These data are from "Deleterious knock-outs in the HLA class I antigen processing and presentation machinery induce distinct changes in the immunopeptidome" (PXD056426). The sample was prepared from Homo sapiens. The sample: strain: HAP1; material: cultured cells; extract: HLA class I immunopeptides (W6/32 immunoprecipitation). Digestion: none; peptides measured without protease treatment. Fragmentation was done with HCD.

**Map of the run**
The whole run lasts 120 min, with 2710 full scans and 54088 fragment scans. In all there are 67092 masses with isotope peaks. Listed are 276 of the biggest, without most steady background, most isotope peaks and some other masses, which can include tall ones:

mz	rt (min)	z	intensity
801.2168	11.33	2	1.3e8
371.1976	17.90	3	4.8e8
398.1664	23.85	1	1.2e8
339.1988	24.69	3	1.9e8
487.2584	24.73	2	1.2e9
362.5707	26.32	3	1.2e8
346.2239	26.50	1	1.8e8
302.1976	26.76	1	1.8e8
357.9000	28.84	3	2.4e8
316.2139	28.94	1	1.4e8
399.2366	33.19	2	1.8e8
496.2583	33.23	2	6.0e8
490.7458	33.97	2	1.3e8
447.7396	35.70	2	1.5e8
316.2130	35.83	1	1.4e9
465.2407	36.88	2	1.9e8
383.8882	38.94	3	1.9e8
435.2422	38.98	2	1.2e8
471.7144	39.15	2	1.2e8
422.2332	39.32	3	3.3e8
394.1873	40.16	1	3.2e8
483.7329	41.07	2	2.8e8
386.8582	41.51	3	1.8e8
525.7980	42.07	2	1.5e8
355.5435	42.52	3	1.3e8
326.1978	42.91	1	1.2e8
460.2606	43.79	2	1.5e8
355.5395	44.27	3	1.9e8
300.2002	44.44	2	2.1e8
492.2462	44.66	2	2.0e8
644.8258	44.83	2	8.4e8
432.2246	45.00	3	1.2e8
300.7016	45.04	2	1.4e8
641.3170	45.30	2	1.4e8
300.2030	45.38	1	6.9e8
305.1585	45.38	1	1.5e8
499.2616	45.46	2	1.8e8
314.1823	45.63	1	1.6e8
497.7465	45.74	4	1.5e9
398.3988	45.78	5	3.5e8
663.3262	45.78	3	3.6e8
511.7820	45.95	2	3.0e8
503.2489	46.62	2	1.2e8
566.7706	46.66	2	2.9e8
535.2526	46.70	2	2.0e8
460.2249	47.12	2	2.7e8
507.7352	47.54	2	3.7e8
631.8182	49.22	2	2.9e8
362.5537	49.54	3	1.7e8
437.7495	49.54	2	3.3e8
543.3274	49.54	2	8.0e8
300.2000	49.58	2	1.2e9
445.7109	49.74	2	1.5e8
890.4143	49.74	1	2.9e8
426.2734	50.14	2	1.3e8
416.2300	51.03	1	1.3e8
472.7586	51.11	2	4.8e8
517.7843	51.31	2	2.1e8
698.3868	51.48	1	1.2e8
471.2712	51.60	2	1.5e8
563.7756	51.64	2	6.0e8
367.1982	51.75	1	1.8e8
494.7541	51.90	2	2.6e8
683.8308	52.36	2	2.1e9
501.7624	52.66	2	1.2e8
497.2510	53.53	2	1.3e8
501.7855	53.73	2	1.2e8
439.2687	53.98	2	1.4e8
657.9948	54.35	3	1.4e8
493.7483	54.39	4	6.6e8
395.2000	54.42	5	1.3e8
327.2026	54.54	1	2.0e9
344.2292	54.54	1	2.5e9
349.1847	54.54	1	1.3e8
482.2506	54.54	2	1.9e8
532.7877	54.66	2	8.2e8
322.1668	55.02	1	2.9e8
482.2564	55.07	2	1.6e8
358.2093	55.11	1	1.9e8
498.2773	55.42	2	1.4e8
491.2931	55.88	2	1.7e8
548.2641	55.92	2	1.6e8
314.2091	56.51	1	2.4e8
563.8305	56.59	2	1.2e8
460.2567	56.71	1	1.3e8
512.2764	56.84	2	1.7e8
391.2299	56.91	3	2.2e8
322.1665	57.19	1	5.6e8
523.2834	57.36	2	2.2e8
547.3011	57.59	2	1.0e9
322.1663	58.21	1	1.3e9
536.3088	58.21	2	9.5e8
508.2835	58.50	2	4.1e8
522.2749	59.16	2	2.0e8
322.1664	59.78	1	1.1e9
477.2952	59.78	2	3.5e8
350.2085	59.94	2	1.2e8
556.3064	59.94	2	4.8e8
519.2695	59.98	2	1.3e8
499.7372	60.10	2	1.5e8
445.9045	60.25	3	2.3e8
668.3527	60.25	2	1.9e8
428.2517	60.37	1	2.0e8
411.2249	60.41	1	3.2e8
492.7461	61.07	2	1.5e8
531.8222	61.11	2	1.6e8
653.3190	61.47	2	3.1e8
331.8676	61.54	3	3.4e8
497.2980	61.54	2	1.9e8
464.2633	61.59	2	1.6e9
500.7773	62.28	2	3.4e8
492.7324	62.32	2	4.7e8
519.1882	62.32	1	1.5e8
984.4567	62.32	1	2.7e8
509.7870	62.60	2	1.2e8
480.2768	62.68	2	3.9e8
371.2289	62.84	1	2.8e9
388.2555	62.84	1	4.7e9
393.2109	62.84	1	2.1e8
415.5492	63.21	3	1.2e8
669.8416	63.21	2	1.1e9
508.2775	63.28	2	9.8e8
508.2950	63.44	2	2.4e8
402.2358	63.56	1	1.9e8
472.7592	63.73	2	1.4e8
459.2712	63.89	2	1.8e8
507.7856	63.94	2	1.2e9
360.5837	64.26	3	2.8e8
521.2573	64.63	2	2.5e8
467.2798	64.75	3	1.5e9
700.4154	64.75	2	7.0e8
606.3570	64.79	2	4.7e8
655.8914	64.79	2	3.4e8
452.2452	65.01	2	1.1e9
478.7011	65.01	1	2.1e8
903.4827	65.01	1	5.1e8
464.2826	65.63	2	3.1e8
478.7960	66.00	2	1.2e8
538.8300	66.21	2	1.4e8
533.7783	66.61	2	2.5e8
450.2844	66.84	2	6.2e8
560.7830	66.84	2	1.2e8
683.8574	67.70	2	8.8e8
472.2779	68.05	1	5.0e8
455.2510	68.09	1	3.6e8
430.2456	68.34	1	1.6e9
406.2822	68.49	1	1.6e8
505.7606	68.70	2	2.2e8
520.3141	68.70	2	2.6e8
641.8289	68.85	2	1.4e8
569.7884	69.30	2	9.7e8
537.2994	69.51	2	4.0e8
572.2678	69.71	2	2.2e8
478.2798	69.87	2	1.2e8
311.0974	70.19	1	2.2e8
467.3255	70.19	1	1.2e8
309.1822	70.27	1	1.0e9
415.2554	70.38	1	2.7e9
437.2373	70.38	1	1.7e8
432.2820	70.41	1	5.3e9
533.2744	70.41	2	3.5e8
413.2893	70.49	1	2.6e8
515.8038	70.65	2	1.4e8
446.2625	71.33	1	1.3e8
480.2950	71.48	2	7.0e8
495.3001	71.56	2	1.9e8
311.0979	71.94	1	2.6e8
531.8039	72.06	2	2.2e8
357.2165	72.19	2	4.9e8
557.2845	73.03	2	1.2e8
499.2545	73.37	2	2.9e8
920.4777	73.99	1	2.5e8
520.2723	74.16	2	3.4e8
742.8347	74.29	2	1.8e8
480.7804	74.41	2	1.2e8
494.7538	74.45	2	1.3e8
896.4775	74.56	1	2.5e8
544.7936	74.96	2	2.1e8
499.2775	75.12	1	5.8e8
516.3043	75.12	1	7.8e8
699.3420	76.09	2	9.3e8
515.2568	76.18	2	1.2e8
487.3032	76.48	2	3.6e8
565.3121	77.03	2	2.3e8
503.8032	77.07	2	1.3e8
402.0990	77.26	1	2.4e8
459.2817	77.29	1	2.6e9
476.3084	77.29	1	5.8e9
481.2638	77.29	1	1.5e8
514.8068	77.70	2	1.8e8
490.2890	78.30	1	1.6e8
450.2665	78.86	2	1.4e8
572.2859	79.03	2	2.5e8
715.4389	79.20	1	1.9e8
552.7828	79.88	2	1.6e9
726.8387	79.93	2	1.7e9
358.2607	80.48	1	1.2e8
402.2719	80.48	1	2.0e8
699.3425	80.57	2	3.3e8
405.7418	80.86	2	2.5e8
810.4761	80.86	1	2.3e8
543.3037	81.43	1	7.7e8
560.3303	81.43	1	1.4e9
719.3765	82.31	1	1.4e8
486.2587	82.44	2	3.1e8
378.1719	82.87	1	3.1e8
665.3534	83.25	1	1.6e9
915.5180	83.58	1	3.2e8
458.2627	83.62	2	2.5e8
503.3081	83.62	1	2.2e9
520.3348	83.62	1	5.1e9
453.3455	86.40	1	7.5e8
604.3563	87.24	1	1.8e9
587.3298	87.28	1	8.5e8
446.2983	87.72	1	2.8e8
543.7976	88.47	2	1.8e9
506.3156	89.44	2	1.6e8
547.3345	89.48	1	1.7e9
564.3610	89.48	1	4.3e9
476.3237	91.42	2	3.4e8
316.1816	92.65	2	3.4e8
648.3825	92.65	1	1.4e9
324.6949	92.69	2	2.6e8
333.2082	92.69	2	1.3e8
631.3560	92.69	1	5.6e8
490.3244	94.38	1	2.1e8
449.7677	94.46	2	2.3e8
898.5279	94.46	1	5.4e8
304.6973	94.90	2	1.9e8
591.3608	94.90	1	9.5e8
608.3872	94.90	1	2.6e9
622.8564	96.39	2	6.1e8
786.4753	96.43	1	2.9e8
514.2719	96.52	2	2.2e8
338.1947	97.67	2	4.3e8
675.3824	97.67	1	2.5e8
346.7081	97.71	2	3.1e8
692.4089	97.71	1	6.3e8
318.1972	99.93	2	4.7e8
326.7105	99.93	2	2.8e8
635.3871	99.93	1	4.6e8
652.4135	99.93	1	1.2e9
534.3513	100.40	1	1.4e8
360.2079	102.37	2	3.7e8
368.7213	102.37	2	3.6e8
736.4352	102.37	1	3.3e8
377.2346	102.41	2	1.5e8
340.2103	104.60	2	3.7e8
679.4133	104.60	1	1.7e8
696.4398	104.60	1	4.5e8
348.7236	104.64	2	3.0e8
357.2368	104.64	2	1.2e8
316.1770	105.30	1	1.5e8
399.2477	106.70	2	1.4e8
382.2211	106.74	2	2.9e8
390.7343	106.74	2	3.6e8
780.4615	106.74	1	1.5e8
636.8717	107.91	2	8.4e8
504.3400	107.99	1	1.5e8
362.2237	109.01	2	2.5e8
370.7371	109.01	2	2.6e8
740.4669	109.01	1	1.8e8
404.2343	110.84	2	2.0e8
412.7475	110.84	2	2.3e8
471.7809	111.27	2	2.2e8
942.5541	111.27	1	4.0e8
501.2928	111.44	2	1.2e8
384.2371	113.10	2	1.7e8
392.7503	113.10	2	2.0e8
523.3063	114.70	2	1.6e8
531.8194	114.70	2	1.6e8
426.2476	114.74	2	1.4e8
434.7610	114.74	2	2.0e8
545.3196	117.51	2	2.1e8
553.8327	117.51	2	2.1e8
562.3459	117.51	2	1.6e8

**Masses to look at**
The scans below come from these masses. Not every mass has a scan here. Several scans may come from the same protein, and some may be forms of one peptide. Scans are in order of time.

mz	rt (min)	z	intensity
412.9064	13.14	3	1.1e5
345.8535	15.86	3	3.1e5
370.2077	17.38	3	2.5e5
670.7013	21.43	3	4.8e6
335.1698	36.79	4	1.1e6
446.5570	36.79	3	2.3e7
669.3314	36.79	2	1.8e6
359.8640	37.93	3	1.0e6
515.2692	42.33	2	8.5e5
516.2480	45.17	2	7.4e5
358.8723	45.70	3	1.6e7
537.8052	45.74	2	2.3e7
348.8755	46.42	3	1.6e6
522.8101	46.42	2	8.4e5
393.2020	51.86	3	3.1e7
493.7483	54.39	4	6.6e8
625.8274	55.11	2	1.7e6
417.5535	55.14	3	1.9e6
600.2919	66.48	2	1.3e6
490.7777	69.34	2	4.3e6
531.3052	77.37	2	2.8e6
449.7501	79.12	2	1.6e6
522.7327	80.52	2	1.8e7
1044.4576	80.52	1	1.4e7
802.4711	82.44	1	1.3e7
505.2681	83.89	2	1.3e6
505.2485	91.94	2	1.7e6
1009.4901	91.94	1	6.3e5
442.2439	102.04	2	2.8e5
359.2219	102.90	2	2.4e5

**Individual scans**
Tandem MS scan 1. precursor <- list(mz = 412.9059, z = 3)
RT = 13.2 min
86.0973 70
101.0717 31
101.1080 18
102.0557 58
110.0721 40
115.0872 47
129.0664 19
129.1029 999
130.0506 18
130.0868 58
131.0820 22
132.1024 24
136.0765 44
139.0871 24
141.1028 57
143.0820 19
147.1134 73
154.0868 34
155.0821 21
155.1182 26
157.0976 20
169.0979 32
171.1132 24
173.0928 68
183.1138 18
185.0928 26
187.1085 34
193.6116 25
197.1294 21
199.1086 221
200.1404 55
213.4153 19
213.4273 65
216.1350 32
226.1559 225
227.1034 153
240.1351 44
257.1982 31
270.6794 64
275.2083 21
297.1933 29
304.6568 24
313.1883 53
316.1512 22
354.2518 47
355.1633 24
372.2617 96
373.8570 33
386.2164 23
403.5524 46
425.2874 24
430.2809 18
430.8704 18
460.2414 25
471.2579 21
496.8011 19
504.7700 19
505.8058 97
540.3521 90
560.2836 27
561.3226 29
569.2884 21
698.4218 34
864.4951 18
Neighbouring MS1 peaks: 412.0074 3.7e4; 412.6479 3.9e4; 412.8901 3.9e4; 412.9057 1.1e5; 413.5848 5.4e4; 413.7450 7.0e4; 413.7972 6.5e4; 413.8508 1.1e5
Fragment annotation: 147.1134 y1 | 275.2083 y2 | 372.2617 y3 | 540.3521 y5 | 270.6794 y5^2 | 698.4218 y7 | 505.8058 y10^2 | 227.1034 b2 | 129.1029 y1-18 | 130.0868 y1-17 | 257.1982 y2-18 | 354.2518 y3-18 | 425.2874 y4-18 | 496.8011 y10-18^2 | 561.3226 y11-18^2 | 304.6568 b6-18^2 | 199.1086 a2 | 240.1351 int(APA) | 297.1933 int(APK) | 313.1883 int(PSK) | 471.2579 int(PSKSA) | 101.1080 Imm-K | 102.0557 Imm-E
Candidate: PEPSKSAPAPKK
Estimated probability: 99%
Protein: Histone H2B type 1-N (H2BC15, Q99877) (or a close relative)

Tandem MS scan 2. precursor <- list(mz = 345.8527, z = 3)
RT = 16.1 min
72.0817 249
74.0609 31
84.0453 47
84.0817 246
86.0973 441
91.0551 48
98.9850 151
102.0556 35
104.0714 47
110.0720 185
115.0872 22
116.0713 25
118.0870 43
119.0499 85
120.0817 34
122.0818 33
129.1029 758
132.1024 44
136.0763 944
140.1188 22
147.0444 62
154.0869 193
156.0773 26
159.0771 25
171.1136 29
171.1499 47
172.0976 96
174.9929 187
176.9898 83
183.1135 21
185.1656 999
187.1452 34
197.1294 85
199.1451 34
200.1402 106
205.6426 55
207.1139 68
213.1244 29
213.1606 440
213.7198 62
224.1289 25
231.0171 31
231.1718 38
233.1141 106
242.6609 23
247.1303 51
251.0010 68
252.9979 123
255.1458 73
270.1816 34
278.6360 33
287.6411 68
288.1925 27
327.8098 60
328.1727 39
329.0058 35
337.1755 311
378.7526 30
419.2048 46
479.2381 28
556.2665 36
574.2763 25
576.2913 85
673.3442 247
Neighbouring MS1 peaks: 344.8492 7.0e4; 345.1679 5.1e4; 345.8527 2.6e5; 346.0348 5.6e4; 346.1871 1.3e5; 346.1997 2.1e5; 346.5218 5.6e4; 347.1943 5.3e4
Fragment annotation: 118.0870 y1 | 255.1458 y2 | 479.2381 y4 | 576.2913 y5 | 673.3442 y6 | 337.1755 y6^2 | 328.1727 y6-18^2 | 207.1139 a2 | 419.2048 int(PPSH) | 556.2665 int(PPSHH) | 72.0817 Imm-V | 84.0817 Imm-K-17 | 110.0720 Imm-H | 136.0763 Imm-Y
Candidate: YAKPPSHHV
Estimated probability: 95%
Protein: TANK-binding kinase 1-binding protein 1 (TBKBP1, A7MCY6)

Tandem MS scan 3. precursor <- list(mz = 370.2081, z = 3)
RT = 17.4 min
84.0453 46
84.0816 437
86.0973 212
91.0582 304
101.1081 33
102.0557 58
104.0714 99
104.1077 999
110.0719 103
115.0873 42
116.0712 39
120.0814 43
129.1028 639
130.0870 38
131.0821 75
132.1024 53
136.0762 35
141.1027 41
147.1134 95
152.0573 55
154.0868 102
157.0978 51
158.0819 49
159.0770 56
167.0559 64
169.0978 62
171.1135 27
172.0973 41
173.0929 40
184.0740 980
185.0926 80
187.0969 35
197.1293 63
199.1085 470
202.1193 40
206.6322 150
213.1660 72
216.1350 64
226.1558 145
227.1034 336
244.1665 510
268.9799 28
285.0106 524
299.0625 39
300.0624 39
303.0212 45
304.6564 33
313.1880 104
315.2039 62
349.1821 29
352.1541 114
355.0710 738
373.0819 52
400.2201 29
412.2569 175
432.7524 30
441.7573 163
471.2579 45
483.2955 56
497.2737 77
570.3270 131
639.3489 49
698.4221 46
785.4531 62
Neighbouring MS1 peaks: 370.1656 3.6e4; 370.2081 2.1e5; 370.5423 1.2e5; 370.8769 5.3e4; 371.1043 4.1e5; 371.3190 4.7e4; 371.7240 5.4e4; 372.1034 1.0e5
Against scan 1, the neutral mass is about 128.09 Da lighter. The peaks in common include scan 1's b2 and y1. Shifted by that mass, divided by the ion's charge: that scan's y3 to 244.1665 (y2 here), y5 to 412.2569 (y4 here), y5^2 to 206.6322 (y4^2 here), y7 to 570.3270 (y6 here), y10^2 to 441.7573 (y9^2 here).
Fragment annotation: 147.1134 y1 | 244.1665 y2 | 315.2039 y3 | 412.2569 y4 | 206.6322 y4^2 | 483.2955 y5 | 570.3270 y6 | 698.4221 y7 | 785.4531 y8 | 441.7573 y9^2 | 227.1034 b2 | 349.1821 b7^2 | 129.1028 y1-18 | 130.0870 y1-17 | 226.1558 y2-18 | 432.7524 y9-18^2 | 497.2737 y10-18^2 | 304.6564 b6-18^2 | 199.1085 a2 | 313.1880 int(PSK) | 400.2201 int(PSKS) | 471.2579 int(PSKSA) | 84.0453 Imm-E-18 | 84.0816 Imm-K-17 | 101.1081 Imm-K | 102.0557 Imm-E
Candidate: PEPSKSAPAPK
Estimated probability: 99%
Protein: Histone H2B type 1-N (H2BC15, Q99877) (or a close relative)

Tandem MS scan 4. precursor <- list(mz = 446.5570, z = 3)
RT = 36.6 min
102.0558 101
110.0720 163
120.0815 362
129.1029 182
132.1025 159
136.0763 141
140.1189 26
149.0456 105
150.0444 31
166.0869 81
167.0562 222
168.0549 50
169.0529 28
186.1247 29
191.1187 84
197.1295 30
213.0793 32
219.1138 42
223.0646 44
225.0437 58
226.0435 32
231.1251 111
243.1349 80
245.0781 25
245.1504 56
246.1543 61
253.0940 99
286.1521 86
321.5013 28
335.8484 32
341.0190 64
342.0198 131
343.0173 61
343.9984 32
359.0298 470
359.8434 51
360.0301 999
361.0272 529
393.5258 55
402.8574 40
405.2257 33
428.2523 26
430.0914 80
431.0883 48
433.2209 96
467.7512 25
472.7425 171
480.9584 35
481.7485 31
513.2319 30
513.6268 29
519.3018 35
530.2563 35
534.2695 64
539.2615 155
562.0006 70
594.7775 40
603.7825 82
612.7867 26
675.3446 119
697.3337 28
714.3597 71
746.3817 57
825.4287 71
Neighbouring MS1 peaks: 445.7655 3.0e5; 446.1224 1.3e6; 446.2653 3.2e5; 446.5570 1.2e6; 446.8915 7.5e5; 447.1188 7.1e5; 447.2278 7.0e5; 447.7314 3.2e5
Fragment annotation: 132.1025 y1 | 513.2319 y4 | 286.1521 b2 | 433.2209 b3 | 534.2695 b4 | 697.3337 b5 | 825.4287 b6 | 481.7485 b7^2 | 539.2615 b8^2 | 603.7825 b9^2 | 243.1349 y2-18 | 472.7425 b7-18^2 | 530.2563 b8-18^2 | 594.7775 b9-18^2 | 405.2257 a3 | 102.0558 Imm-E | 110.0720 Imm-H | 120.0815 Imm-F | 136.0763 Imm-Y
Candidate: REFTYKHDEL
Estimated probability: 99%
Protein: Peptidyl-prolyl cis-trans isomerase FKBP14 (FKBP14, Q9NWM8)

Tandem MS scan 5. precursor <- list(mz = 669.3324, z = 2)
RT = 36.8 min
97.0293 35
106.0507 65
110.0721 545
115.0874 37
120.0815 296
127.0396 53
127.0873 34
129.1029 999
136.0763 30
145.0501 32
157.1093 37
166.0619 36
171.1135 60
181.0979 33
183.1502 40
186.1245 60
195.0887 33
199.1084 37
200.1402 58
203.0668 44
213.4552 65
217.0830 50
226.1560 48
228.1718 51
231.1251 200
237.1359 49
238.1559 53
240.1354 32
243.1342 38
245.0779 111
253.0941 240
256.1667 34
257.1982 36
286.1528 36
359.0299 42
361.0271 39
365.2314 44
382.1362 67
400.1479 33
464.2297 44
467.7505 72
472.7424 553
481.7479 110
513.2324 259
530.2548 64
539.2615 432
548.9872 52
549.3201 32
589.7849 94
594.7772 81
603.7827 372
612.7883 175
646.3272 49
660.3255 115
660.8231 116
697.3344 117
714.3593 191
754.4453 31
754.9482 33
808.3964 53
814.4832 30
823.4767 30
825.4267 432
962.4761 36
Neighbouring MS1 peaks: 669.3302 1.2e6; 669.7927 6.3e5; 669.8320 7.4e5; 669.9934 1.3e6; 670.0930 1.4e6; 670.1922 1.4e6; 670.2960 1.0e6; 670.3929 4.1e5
The same neutral mass as scan 4, at another charge and at about the same time. Recurring here: that scan's b2, b5, b6, b7^2, b8^2, b9^2 and y4.
Fragment annotation: 513.2324 y4 | 286.1528 b2 | 697.3344 b5 | 825.4267 b6 | 481.7479 b7^2 | 539.2615 b8^2 | 603.7827 b9^2 | 243.1342 y2-18 | 808.3964 b6-17 | 472.7424 b7-18^2 | 530.2548 b8-18^2 | 594.7772 b9-18^2 | 660.3255 prec-18^2 | 660.8231 prec-17^2 | 217.0830 int(DE-28) | 245.0779 int(DE) | 253.0941 int(HD) | 382.1362 int(HDE) | 110.0721 Imm-H | 120.0815 Imm-F | 136.0763 Imm-Y
Candidate: REFTYKHDEL
Estimated probability: 99%
Protein: Peptidyl-prolyl cis-trans isomerase FKBP14 (FKBP14, Q9NWM8)

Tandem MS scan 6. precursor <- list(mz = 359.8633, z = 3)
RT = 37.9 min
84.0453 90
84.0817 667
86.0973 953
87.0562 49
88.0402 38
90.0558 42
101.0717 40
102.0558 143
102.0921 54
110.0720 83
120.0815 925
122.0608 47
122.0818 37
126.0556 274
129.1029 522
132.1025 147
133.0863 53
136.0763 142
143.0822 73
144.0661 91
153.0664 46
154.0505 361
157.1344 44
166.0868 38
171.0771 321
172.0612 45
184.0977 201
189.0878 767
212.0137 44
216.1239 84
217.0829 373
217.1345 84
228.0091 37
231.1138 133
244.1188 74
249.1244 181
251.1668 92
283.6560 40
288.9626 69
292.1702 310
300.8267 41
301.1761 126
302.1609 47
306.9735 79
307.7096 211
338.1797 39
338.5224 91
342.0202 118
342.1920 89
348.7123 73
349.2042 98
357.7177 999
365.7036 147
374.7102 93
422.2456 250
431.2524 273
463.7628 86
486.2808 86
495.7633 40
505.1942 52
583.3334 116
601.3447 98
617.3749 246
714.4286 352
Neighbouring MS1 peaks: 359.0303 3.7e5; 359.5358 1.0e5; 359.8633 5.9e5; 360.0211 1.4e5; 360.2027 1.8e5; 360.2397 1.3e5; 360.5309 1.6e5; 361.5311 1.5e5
Fragment annotation: 132.1025 y1 | 617.3749 y5 | 714.4286 y6 | 357.7177 y6^2 | 431.2524 y7^2 | 217.0829 b2 | 348.7123 y6-18^2 | 349.2042 y6-17^2 | 422.2456 y7-18^2 | 189.0878 a2 | 486.2808 int(SRNK) | 583.3334 int(PSRNK) | 84.0453 Imm-E-18 | 84.0817 Imm-K-17 | 86.0973 Imm-L/I | 87.0562 Imm-N | 102.0558 Imm-E | 120.0815 Imm-F
Candidate: SEFPSRNKL
Estimated probability: 99%
Protein: DnaJ homolog subfamily C member 21 (DNAJC21, Q5F1R6)

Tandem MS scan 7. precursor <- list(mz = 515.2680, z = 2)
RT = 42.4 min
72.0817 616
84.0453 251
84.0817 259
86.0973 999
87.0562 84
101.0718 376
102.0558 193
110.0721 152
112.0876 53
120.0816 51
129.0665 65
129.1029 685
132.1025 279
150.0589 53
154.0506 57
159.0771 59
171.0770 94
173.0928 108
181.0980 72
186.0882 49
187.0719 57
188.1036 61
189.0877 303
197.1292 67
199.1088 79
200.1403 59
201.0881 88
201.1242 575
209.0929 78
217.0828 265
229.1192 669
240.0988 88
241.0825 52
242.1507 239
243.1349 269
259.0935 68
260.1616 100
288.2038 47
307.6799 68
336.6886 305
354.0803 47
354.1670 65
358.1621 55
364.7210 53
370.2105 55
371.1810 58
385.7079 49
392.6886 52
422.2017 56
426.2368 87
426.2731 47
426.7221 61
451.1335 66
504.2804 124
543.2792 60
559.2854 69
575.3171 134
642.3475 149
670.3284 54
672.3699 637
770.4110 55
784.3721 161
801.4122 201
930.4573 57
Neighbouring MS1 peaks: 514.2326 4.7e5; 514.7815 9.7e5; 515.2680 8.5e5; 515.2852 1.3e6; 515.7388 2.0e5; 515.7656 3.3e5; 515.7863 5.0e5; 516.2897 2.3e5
Fragment annotation: 132.1025 y1 | 288.2038 y2 | 504.2804 y4 | 575.3171 y5 | 672.3699 y6 | 336.6886 y6^2 | 801.4122 y7 | 930.4573 y8 | 229.1192 b2 | 358.1621 b3 | 201.1242 a2 | 159.0771 int(AS) | 189.0877 int(SE-28) | 217.0828 int(SE) | 241.0825 int(EE-18) | 259.0935 int(EE) | 72.0817 Imm-V | 84.0453 Imm-E-18 | 86.0973 Imm-L/I | 102.0558 Imm-E | 112.0876 Imm-R-17
Candidate: VEEPASERL
Estimated probability: 99%
Protein: Peroxisome proliferator-activated receptor gamma coactivator-related protein 1 (PPRC1, Q5VV67)

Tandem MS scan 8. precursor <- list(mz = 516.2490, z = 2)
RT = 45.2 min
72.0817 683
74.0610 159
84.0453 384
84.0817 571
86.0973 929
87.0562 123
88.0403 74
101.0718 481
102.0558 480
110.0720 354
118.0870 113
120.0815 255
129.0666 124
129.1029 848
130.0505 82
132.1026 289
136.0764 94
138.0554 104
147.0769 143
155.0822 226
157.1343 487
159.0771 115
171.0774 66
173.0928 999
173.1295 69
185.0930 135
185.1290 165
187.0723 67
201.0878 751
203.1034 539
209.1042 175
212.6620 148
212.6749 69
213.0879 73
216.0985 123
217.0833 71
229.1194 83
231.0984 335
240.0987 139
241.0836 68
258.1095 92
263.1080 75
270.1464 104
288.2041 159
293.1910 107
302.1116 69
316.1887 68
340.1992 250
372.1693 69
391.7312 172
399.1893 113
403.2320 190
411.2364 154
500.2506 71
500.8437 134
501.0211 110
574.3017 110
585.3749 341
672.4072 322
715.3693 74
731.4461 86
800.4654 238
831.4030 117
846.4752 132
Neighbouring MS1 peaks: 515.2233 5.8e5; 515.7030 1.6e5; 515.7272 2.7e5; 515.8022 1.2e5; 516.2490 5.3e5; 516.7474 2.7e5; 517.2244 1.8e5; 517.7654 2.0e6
Fragment annotation: 132.1026 y1 | 340.1992 y3 | 411.2364 y4 | 574.3017 y5 | 831.4030 y7 | 201.0878 b2 | 185.1290 y2-18 | 173.0928 a2 | 372.1693 int(YAH) | 84.0453 Imm-E-18 | 86.0973 Imm-L/I | 101.0718 Imm-Q | 102.0558 Imm-E | 110.0720 Imm-H | 136.0764 Imm-Y
Candidate: AEEQYAHAL
Estimated probability: 80%
Protein: Dynein regulatory complex subunit 2 (CCDC65, Q8IXS2), if the peptide is right

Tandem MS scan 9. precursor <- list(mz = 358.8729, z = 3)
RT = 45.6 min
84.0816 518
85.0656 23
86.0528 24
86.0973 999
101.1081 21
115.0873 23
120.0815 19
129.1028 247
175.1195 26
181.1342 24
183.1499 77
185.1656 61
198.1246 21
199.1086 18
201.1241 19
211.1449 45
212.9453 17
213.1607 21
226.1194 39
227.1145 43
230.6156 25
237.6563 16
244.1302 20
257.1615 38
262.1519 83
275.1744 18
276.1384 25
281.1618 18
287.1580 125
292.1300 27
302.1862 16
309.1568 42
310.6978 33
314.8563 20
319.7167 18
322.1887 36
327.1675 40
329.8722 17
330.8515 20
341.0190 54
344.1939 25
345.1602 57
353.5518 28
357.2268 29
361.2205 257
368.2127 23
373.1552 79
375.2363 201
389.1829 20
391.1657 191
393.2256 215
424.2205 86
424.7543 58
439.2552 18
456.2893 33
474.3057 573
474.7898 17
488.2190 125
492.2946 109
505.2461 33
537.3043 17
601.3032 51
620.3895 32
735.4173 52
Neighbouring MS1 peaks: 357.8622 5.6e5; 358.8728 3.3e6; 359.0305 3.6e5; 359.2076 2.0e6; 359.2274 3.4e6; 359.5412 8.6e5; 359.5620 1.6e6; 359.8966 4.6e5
Fragment annotation: 361.2205 y3 | 474.3057 y4 | 237.6563 y4^2 | 276.1384 b2 | 391.1657 b3 | 488.2190 b4 | 601.3032 b5 | 257.1615 y2-17 | 344.1939 y3-17 | 456.2893 y4-18 | 327.1675 b3-64 | 373.1552 b3-18 | 424.2205 b4-64 | 537.3043 b5-64 | 101.1081 a1 | 183.1499 int(PI-28) | 201.1241 int(IS) | 211.1449 int(PI) | 357.2268 int(ISR) | 439.2552 int(DPII) | 84.0816 Imm-K-17 | 86.0973 Imm-L/I
Candidate: KM(ox)DPIISRV
Estimated probability: 99%
Protein: Protein BTG2 (BTG2, P78543)
Probable second peptide in the scan: KVLDKVFRA, charge 3, m/z 359.23; its peaks: 393.2256 y3 | 492.2946 y4 | 620.3895 y5 | 735.4173 y6

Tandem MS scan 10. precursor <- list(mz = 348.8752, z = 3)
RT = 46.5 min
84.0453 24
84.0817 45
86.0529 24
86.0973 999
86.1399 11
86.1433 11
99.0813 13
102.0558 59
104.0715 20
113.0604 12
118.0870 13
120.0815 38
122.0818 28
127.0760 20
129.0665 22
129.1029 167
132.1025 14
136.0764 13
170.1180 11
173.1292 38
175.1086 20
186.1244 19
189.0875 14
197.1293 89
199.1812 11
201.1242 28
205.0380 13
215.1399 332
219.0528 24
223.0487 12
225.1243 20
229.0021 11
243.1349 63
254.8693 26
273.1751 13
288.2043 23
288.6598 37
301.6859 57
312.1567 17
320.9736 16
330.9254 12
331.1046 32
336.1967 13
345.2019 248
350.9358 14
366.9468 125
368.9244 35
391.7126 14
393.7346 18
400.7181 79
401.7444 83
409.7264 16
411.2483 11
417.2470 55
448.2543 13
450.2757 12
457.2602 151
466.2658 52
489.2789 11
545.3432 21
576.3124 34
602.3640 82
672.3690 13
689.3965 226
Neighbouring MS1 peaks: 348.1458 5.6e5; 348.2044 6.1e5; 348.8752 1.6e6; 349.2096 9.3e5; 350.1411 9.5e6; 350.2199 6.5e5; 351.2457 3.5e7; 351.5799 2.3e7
Fragment annotation: 132.1025 y1 | 288.2043 y2 | 417.2470 y3 | 545.3432 y4 | 273.1751 y4^2 | 602.3640 y5 | 301.6859 y5^2 | 689.3965 y6 | 345.2019 y6^2 | 401.7444 y7^2 | 466.2658 y8^2 | 243.1349 b2 | 457.2602 b8^2 | 672.3690 y6-17 | 336.1967 y6-18^2 | 225.1243 b2-18 | 448.2543 b8-18^2 | 215.1399 a2 | 173.1292 int(IS-28) | 186.1244 int(GK) | 201.1242 int(IS) | 84.0453 Imm-E-18 | 84.0817 Imm-K-17 | 86.0973 Imm-L/I | 102.0558 Imm-E
Candidate: LEISGKERL
Estimated probability: 99%
Protein: Nucleolar complex protein 2 homolog (NOC2L, Q9Y3T9)

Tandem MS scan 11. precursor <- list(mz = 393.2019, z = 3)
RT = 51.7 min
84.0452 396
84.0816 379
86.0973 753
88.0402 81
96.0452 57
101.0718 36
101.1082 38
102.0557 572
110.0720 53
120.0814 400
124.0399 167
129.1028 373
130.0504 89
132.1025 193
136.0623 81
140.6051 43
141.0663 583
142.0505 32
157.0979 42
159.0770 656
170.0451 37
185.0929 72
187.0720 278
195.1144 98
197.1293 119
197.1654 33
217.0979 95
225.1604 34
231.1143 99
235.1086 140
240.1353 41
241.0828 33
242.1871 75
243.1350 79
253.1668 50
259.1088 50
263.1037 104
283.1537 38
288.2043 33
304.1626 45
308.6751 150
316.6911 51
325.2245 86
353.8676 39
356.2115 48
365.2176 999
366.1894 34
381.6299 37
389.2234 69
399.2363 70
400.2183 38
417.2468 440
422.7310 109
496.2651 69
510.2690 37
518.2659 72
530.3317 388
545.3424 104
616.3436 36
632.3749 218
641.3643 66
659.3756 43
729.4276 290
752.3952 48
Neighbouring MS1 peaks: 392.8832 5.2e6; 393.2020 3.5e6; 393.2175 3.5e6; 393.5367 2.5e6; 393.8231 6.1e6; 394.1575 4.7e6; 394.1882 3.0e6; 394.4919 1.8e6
Fragment annotation: 132.1025 y1 | 288.2043 y2 | 417.2468 y3 | 545.3424 y4 | 632.3749 y5 | 316.6911 y5^2 | 729.4276 y6 | 365.2176 y6^2 | 422.7310 y7^2 | 496.2651 y8^2 | 187.0720 b2 | 399.2363 y3-18 | 400.2183 y3-17 | 356.2115 y6-18^2 | 159.0770 a2 | 157.0979 int(PS-28) | 185.0929 int(PS) | 235.1086 int(FD-28) | 263.1037 int(FD) | 84.0452 Imm-E-18 | 84.0816 Imm-K-17 | 86.0973 Imm-L/I | 88.0402 Imm-D | 101.1082 Imm-K | 102.0557 Imm-E | 120.0814 Imm-F
Candidate: GEFDPSKERL
Estimated probability: 99%
Protein: Coiled-coil domain-containing protein 106 (CCDC106, Q9BWC9)
Probable second peptide in the scan: KLM(ox)EEIREL, charge 3, m/z 392.88; its peaks: 242.1871 b2 | 389.2234 b3 | 518.2659 b4 | 530.3317 y4 | 659.3756 y5

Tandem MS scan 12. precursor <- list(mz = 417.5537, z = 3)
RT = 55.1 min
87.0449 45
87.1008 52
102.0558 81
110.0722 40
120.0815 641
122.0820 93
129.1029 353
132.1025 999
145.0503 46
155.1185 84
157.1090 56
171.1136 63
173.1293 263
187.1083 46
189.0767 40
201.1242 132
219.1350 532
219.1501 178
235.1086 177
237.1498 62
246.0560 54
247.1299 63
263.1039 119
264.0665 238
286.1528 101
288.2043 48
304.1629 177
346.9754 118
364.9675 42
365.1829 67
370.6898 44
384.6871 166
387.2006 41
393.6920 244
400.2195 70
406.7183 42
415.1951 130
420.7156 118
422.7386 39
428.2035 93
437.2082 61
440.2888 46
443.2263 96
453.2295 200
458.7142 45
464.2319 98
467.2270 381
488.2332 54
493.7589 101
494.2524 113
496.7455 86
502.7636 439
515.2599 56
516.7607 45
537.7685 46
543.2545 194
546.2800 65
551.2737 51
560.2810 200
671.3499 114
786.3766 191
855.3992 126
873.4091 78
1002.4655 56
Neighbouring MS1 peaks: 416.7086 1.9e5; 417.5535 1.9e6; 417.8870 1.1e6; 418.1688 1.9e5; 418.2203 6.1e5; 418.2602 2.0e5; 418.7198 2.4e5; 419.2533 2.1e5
Fragment annotation: 132.1025 y1 | 219.1350 y2 | 286.1528 b2 | 415.1951 b3 | 543.2545 b4 | 671.3499 b5 | 786.3766 b6 | 393.6920 b6^2 | 467.2270 b7^2 | 516.7607 b8^2 | 560.2810 b9^2 | 201.1242 y2-18 | 384.6871 b6-18^2 | 458.7142 b7-17^2 | 551.2737 b9-18^2 | 387.2006 a3 | 515.2599 a4 | 187.1083 int(VS) | 235.1086 int(DF-28) | 263.1039 int(DF) | 102.0558 Imm-E | 120.0815 Imm-F
Candidate: REEQKDFVSL
Estimated probability: 99%
Protein: Serine palmitoyltransferase 2 (SPTLC2, O15270)

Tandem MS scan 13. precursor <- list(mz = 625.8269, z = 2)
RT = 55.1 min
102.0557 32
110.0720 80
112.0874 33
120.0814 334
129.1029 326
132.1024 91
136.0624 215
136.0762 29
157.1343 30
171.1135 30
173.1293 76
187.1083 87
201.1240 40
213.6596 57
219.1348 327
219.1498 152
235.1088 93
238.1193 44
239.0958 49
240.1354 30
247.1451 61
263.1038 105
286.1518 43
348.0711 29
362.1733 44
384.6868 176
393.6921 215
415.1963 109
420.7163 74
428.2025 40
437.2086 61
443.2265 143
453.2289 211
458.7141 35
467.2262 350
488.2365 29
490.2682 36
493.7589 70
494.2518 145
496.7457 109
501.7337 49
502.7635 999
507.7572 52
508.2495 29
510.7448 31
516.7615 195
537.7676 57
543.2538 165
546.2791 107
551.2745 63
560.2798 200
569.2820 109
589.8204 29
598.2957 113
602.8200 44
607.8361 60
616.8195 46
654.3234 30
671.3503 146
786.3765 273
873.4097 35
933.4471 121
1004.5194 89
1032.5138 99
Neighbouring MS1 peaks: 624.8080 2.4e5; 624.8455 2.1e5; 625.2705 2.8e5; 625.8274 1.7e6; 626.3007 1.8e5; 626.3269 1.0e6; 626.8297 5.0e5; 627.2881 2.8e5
The same neutral mass as scan 12, in a different charge state and at about the same time. Shared peaks include scan 12's b5, b6, b6^2, b7^2, b8^2, b9^2, y1 and y2.
Fragment annotation: 132.1024 y1 | 219.1348 y2 | 286.1518 b2 | 415.1963 b3 | 543.2538 b4 | 671.3503 b5 | 786.3765 b6 | 393.6921 b6^2 | 933.4471 b7 | 467.2262 b7^2 | 1032.5138 b8 | 516.7615 b8^2 | 560.2798 b9^2 | 201.1240 y2-18 | 654.3234 b5-17 | 384.6868 b6-18^2 | 458.7141 b7-17^2 | 507.7572 b8-18^2 | 508.2495 b8-17^2 | 551.2745 b9-18^2 | 1004.5194 a8 | 616.8195 prec-18^2 | 187.1083 int(VS) | 219.1498 int(FV-28) | 235.1088 int(DF-28) | 247.1451 int(FV) | 263.1038 int(DF) | 362.1733 int(DFV) | 490.2682 int(KDFV) | 102.0557 Imm-E | 112.0874 Imm-R-17 | 120.0814 Imm-F
Candidate: REEQKDFVSL
Estimated probability: 99%
Protein: Serine palmitoyltransferase 2 (SPTLC2, O15270)

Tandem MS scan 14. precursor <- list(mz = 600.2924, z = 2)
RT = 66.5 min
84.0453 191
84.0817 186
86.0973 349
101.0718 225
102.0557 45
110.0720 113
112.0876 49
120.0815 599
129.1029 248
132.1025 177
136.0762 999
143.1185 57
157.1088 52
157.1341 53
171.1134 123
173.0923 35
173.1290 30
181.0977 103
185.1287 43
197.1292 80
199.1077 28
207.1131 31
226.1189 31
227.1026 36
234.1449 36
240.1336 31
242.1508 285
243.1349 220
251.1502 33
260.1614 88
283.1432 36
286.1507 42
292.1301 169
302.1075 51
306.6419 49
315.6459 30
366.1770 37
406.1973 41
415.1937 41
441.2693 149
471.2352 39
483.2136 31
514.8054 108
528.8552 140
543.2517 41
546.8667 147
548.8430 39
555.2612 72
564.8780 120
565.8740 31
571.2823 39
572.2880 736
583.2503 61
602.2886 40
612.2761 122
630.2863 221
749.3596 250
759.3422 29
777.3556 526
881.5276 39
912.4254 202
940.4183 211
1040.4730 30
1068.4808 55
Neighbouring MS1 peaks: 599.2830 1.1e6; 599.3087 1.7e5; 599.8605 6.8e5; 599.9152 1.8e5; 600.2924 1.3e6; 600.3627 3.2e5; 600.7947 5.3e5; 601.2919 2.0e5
Fragment annotation: 132.1025 y1 | 260.1614 y2 | 286.1507 b2 | 415.1937 b3 | 543.2517 b4 | 630.2863 b5 | 315.6459 b5^2 | 777.3556 b6 | 940.4183 b7 | 1068.4808 b8 | 242.1508 y2-18 | 243.1349 y2-17 | 406.1973 y3-17 | 612.2761 b5-18 | 306.6419 b5-18^2 | 759.3422 b6-18 | 602.2886 a5 | 749.3596 a6 | 912.4254 a7 | 292.1301 int(YQ) | 84.0453 Imm-E-18 | 86.0973 Imm-L/I | 101.0718 Imm-Q | 102.0557 Imm-E | 112.0876 Imm-R-17 | 120.0815 Imm-F | 136.0762 Imm-Y
Candidate: REEQSFYQL
Estimated probability: 99%
Protein: Protocadherin Fat 4 (FAT4, Q6V0I7)

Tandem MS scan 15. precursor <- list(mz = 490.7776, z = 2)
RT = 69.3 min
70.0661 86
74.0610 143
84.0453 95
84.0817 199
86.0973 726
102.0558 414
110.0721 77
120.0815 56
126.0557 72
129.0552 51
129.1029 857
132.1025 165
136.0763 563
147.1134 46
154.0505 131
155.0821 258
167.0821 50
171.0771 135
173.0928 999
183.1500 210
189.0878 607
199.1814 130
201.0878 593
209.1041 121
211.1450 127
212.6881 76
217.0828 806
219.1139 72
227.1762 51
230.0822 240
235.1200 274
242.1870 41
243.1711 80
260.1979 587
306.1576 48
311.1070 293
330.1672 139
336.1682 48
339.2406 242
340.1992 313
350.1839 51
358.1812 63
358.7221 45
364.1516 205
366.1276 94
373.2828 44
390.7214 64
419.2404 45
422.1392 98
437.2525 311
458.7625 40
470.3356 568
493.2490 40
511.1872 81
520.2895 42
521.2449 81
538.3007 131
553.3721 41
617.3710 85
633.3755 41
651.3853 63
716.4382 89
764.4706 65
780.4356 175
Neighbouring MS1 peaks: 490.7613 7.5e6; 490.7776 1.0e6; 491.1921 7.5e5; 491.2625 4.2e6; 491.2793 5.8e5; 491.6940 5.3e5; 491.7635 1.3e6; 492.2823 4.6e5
Fragment annotation: 132.1025 y1 | 340.1992 y3 | 437.2525 y4 | 538.3007 y5 | 651.3853 y6 | 764.4706 y7 | 217.0828 b2 | 330.1672 b3 | 419.2404 y4-18 | 520.2895 y5-18 | 633.3755 y6-18 | 189.0878 a2 | 306.1576 int(PHA) | 336.1682 int(TPH) | 70.0661 Imm-P | 74.0610 Imm-T | 84.0453 Imm-E-18 | 86.0973 Imm-L/I | 102.0558 Imm-E | 110.0721 Imm-H
Candidate: SELITPHAI
Estimated probability: 99%
Protein: Transcription factor COE2 (EBF2, Q9HAK2) (or a close relative)
Probable second peptide in the scan: AEYM(ox)PIKL, charge 2, m/z 490.76; its peaks: 201.0878 b2 | 260.1979 y2 | 364.1516 b3 | 373.2828 y3 | 470.3356 y4 | 511.1872 b4 | 617.3710 y5 | 780.4356 y6

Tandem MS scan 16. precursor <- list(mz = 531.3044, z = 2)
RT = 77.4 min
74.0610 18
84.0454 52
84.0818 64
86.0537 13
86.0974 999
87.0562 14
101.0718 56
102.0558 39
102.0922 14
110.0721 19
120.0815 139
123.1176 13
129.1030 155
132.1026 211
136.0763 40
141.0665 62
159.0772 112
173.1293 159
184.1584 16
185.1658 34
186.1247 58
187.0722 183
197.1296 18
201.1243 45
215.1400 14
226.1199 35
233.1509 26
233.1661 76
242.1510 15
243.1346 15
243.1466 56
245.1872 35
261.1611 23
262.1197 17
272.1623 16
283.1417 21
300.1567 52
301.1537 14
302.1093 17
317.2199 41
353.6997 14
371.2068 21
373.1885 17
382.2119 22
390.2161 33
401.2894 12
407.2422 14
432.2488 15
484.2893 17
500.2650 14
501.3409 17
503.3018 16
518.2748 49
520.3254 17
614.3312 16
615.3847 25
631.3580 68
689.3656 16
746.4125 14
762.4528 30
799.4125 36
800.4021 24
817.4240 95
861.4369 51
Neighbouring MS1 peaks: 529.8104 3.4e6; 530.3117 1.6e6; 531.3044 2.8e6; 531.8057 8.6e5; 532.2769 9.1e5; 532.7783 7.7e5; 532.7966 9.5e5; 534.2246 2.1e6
Fragment annotation: 132.1026 y1 | 245.1872 y2 | 501.3409 y4 | 615.3847 y5 | 762.4528 y6 | 187.0722 b2 | 300.1567 b3 | 689.3656 b6 | 817.4240 b7 | 799.4125 b7-18 | 800.4021 b7-17 | 159.0772 a2 | 272.1623 a3 | 215.1400 int(EI-28) | 233.1661 int(IF-28) | 242.1510 int(QI) | 243.1346 int(EI) | 243.1466 int(NK) | 261.1611 int(IF) | 262.1197 int(FN) | 371.2068 int(NKQ) | 390.2161 int(FNK) | 484.2893 int(NKQI) | 503.3018 int(IFNK) | 518.2748 int(FNKQ) | 84.0454 Imm-E-18 | 84.0818 Imm-K-17 | 86.0974 Imm-L/I | 87.0562 Imm-N | 101.0718 Imm-Q | 102.0558 Imm-E | 120.0815 Imm-F
Candidate: GEIFNKQIL
Estimated probability: 99%
Protein: Protocadherin Fat 4 (FAT4, Q6V0I7)

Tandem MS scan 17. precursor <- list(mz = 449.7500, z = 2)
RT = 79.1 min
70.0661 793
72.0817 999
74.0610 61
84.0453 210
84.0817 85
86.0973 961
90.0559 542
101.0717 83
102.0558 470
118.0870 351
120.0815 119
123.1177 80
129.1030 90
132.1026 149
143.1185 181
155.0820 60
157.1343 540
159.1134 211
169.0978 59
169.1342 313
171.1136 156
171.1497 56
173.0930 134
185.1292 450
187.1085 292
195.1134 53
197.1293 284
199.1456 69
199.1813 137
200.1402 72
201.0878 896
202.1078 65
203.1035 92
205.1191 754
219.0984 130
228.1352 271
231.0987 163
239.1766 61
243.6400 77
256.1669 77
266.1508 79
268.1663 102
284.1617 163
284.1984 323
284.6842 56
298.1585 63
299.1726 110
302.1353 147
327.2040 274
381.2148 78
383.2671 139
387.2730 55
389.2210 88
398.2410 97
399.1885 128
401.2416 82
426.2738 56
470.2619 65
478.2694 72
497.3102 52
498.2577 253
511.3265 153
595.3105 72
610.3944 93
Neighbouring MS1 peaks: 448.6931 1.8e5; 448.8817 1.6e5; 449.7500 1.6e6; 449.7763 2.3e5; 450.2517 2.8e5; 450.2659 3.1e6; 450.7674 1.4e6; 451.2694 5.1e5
Fragment annotation: 118.0870 y1 | 205.1191 y2 | 401.2416 y4 | 231.0987 b2 | 302.1353 b3 | 399.1885 b4 | 498.2577 b5 | 595.3105 b6 | 187.1085 y2-18 | 74.0610 a1 | 203.1035 a2 | 470.2619 a5 | 266.1508 int(PVS-18) | 268.1663 int(APV) | 284.1617 int(PVS) | 70.0661 Imm-P | 72.0817 Imm-V | 84.0453 Imm-E-18 | 102.0558 Imm-E
Candidate: TEAPVPVSV
Estimated probability: 99%
Protein: Cytoplasmic dynein 2 intermediate chain 2 (DYNC2I2, Q96EX3)

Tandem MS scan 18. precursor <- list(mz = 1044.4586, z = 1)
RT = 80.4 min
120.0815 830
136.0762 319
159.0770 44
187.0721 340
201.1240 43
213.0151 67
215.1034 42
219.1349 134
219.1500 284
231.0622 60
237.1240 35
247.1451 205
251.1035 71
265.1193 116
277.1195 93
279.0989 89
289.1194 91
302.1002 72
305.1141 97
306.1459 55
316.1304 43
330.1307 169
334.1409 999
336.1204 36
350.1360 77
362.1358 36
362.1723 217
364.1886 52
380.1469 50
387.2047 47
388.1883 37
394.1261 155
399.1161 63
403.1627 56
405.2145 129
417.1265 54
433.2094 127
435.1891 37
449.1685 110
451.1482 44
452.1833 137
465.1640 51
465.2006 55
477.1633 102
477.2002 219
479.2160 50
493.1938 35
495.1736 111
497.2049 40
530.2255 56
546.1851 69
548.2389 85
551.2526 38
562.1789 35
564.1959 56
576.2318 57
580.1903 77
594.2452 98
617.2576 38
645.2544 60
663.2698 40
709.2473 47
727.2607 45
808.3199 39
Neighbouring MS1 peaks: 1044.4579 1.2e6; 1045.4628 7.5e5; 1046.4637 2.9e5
Fragment annotation: 219.1349 y2 | 187.0721 b2 | 334.1409 b3 | 433.2094 b4 | 548.2389 b5 | 663.2698 b6 | 201.1240 y2-18 | 364.1886 y3-18 | 479.2160 y4-18 | 594.2452 y5-18 | 530.2255 b5-18 | 645.2544 b6-18 | 808.3199 b7-18 | 159.0770 a2 | 306.1459 a3 | 405.2145 a4 | 215.1034 int(VD) | 219.1500 int(FV-28) | 231.0622 int(DD) | 237.1240 int(YT-28) | 247.1451 int(FV) | 251.1035 int(DY-28) | 265.1193 int(YT) | 277.1195 int(EF) | 279.0989 int(DY) | 330.1307 int(VDD) | 362.1358 int(DYT-18) | 362.1723 int(FVD) | 380.1469 int(DYT) | 394.1261 int(DDY) | 477.2002 int(FVDD) | 493.1938 int(VDDY) | 495.1736 int(DDYT) | 120.0815 Imm-F | 136.0762 Imm-Y
Candidate: GEFVDDYTV
Estimated probability: 99%
Protein: 26S proteasome non-ATPase regulatory subunit 14 (PSMD14, O00487)

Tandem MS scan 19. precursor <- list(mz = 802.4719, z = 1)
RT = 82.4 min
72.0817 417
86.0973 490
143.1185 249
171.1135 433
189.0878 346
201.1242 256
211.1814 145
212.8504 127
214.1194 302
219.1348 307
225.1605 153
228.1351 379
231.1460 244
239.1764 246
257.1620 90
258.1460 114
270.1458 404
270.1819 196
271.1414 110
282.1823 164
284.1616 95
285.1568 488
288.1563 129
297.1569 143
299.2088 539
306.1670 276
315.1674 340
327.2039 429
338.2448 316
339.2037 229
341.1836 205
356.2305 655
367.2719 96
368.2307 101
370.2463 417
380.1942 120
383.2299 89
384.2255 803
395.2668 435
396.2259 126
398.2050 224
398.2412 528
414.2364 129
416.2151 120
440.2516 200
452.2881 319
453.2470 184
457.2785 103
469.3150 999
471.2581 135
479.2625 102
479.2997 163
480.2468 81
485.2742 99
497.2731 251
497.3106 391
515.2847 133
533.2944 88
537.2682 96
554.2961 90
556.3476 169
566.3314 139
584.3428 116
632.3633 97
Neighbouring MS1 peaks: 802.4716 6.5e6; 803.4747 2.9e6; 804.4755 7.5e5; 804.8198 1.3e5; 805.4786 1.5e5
Fragment annotation: 219.1348 y2 | 306.1670 y3 | 533.2944 y6 | 632.3633 y7 | 171.1135 b2 | 270.1819 b3 | 327.2039 b4 | 384.2255 b5 | 497.3106 b6 | 584.3428 b7 | 201.1242 y2-18 | 288.1563 y3-18 | 515.2847 y6-18 | 479.2997 b6-18 | 566.3314 b7-18 | 143.1185 a2 | 299.2088 a4 | 356.2305 a5 | 469.3150 a6 | 556.3476 a7 | 214.1194 int(VGG) | 228.1351 int(GGL) | 258.1460 int(GLS) | 315.1674 int(GGLS) | 72.0817 Imm-V | 86.0973 Imm-L/I
Candidate: GIVGGLSTV
Estimated probability: 95%
Protein: Growth hormone-inducible transmembrane protein (GHITM, Q9H3K2)

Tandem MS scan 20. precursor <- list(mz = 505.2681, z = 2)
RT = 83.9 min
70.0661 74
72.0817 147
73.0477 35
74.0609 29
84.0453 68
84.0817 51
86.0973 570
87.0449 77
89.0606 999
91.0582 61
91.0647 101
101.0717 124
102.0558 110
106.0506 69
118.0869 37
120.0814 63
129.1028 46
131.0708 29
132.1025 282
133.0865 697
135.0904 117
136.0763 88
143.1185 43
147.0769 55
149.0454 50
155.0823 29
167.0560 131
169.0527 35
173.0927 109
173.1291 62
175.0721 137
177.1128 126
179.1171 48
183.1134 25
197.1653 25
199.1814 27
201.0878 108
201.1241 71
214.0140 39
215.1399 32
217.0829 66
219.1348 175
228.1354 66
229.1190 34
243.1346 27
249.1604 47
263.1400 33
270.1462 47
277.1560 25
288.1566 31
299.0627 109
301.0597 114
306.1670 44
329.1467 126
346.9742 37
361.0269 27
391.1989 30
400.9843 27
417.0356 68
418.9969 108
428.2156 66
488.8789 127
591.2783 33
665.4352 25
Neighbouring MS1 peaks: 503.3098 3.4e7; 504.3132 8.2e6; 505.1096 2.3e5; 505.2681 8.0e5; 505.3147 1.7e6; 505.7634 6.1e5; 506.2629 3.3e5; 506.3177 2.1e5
Fragment annotation: 132.1025 y1 | 219.1348 y2 | 306.1670 y3 | 201.0878 b2 | 329.1467 b3 | 428.2156 b4 | 591.2783 b5 | 201.1241 y2-18 | 288.1566 y3-18 | 173.0927 a2 | 391.1989 int(QVY) | 72.0817 Imm-V | 84.0453 Imm-E-18 | 86.0973 Imm-L/I | 101.0717 Imm-Q | 102.0558 Imm-E | 136.0763 Imm-Y
Candidate: AEQVYISSL
Estimated probability: 98%
Protein: 26S proteasome non-ATPase regulatory subunit 14 (PSMD14, O00487)

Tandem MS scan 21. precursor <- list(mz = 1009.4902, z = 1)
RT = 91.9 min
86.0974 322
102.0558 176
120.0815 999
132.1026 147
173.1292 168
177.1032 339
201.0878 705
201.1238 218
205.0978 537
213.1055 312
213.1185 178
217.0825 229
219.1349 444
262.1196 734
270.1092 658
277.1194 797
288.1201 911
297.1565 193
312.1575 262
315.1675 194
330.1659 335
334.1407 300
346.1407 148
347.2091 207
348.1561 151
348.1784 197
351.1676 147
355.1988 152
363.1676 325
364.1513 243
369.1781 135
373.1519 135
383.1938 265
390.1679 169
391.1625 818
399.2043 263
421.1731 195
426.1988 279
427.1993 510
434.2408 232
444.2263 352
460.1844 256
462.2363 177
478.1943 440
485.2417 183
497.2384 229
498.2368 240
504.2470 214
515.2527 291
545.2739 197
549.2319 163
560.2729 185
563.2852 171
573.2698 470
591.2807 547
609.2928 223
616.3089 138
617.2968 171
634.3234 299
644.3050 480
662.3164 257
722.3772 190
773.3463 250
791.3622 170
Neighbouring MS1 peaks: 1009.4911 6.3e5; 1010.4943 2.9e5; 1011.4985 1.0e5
Fragment annotation: 132.1026 y1 | 219.1349 y2 | 348.1784 y3 | 609.2928 y6 | 722.3772 y7 | 201.0878 b2 | 288.1201 b3 | 515.2527 b6 | 662.3164 b7 | 791.3622 b8 | 201.1238 y2-18 | 330.1659 y3-18 | 591.2807 y6-18 | 497.2384 b6-18 | 644.3050 b7-18 | 773.3463 b8-18 | 634.3234 a7 | 262.1196 int(GGF) | 315.1675 int(SLGG) | 334.1407 int(GFE) | 346.1407 int(FES-18) | 364.1513 int(FES) | 391.1625 int(GGFE) | 421.1731 int(GFES) | 86.0974 Imm-L/I | 102.0558 Imm-E | 120.0815 Imm-F
Candidate: AESLGGFESL
Estimated probability: 99%
Protein: Cystathionine gamma-lyase (CTH, P32929)

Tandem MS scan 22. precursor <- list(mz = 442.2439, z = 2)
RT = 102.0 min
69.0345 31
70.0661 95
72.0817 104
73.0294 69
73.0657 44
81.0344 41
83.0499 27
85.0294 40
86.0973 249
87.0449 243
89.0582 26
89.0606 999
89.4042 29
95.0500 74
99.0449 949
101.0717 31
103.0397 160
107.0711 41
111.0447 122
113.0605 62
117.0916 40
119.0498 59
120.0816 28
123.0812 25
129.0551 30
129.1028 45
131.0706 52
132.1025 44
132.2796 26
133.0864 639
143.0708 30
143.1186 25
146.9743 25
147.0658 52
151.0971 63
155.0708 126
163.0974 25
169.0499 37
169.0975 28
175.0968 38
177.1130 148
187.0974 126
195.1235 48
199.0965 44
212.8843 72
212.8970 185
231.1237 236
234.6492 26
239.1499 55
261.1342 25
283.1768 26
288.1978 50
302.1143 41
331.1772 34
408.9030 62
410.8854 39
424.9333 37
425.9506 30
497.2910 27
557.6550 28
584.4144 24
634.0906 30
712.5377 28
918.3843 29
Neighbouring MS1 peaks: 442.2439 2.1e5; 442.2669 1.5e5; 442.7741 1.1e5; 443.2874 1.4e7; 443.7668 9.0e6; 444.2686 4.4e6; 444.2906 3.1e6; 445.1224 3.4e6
Fragment annotation: no assignments
Candidate: none found

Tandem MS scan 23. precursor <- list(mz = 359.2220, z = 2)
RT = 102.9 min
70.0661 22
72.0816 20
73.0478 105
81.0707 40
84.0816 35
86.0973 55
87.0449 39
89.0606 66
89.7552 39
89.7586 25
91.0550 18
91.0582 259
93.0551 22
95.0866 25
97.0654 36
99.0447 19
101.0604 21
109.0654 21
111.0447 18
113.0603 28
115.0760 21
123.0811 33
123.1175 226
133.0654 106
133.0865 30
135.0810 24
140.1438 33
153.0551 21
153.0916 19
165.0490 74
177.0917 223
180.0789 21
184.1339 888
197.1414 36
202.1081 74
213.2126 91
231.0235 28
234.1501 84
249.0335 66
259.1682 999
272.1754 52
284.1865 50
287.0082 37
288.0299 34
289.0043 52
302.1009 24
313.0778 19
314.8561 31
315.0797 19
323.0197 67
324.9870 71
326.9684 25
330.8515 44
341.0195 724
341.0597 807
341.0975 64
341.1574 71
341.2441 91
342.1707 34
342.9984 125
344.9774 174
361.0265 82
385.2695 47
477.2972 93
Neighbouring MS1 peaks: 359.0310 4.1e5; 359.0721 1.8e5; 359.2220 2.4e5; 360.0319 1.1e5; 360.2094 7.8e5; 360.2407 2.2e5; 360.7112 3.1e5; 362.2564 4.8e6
Fragment annotation: no assignments
Candidate: unknown

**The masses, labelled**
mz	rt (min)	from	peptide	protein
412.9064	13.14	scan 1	PEPSKSAPAPKK	H2BC15 (or a close relative)
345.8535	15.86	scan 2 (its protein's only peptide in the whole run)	YAKPPSHHV	TBKBP1 (rests on one peptide)
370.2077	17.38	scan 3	PEPSKSAPAPK	H2BC15 (or a close relative)
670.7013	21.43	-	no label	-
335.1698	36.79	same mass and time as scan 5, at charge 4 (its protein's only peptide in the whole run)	REFTYKHDEL	FKBP14 (rests on one peptide)
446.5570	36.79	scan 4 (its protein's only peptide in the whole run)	REFTYKHDEL	FKBP14 (rests on one peptide)
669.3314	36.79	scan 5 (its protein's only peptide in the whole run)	REFTYKHDEL	FKBP14 (rests on one peptide)
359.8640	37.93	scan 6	SEFPSRNKL	DNAJC21
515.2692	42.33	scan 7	VEEPASERL	PPRC1
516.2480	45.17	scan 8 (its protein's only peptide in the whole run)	AEEQYAHAL (uncertain)	CCDC65, if the peptide is right (rests on one peptide)
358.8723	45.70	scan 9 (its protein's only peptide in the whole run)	KM(ox)DPIISRV	BTG2 (rests on one peptide)
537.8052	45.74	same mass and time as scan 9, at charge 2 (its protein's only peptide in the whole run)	KM(ox)DPIISRV	BTG2 (rests on one peptide)
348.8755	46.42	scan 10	LEISGKERL	NOC2L
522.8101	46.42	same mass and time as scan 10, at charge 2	LEISGKERL	NOC2L
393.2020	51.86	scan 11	GEFDPSKERL	CCDC106
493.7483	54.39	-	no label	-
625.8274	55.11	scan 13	REEQKDFVSL	SPTLC2
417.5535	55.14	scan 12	REEQKDFVSL	SPTLC2
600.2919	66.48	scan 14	REEQSFYQL	FAT4
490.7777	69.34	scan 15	SELITPHAI	EBF2 (or a close relative)
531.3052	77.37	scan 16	GEIFNKQIL	FAT4
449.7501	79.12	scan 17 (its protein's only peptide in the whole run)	TEAPVPVSV	DYNC2I2 (rests on one peptide)
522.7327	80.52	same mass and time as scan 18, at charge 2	GEFVDDYTV	PSMD14
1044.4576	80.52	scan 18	GEFVDDYTV	PSMD14
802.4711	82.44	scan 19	GIVGGLSTV	GHITM
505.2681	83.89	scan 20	AEQVYISSL	PSMD14
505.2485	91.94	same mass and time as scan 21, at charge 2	AESLGGFESL	CTH
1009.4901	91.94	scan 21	AESLGGFESL	CTH
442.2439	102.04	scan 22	no label	-
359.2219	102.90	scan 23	no label	-

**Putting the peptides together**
- Scans 1 and 3: 2 peptides of Histone H2B type 1-N (H2BC15, Q99877). These scans cover residues 2-13 of its 126 residues. Each could also come from a close relative.
- Scans 14 and 16: 2 peptides of Protocadherin Fat 4 (FAT4, Q6V0I7). These scans cover residues 856-864 and 2925-2933 of its 4981 residues.
- Scans 18 and 20: 2 peptides of 26S proteasome non-ATPase regulatory subunit 14 (PSMD14, O00487). These scans cover residues 28-36 and 59-67 of its 310 residues.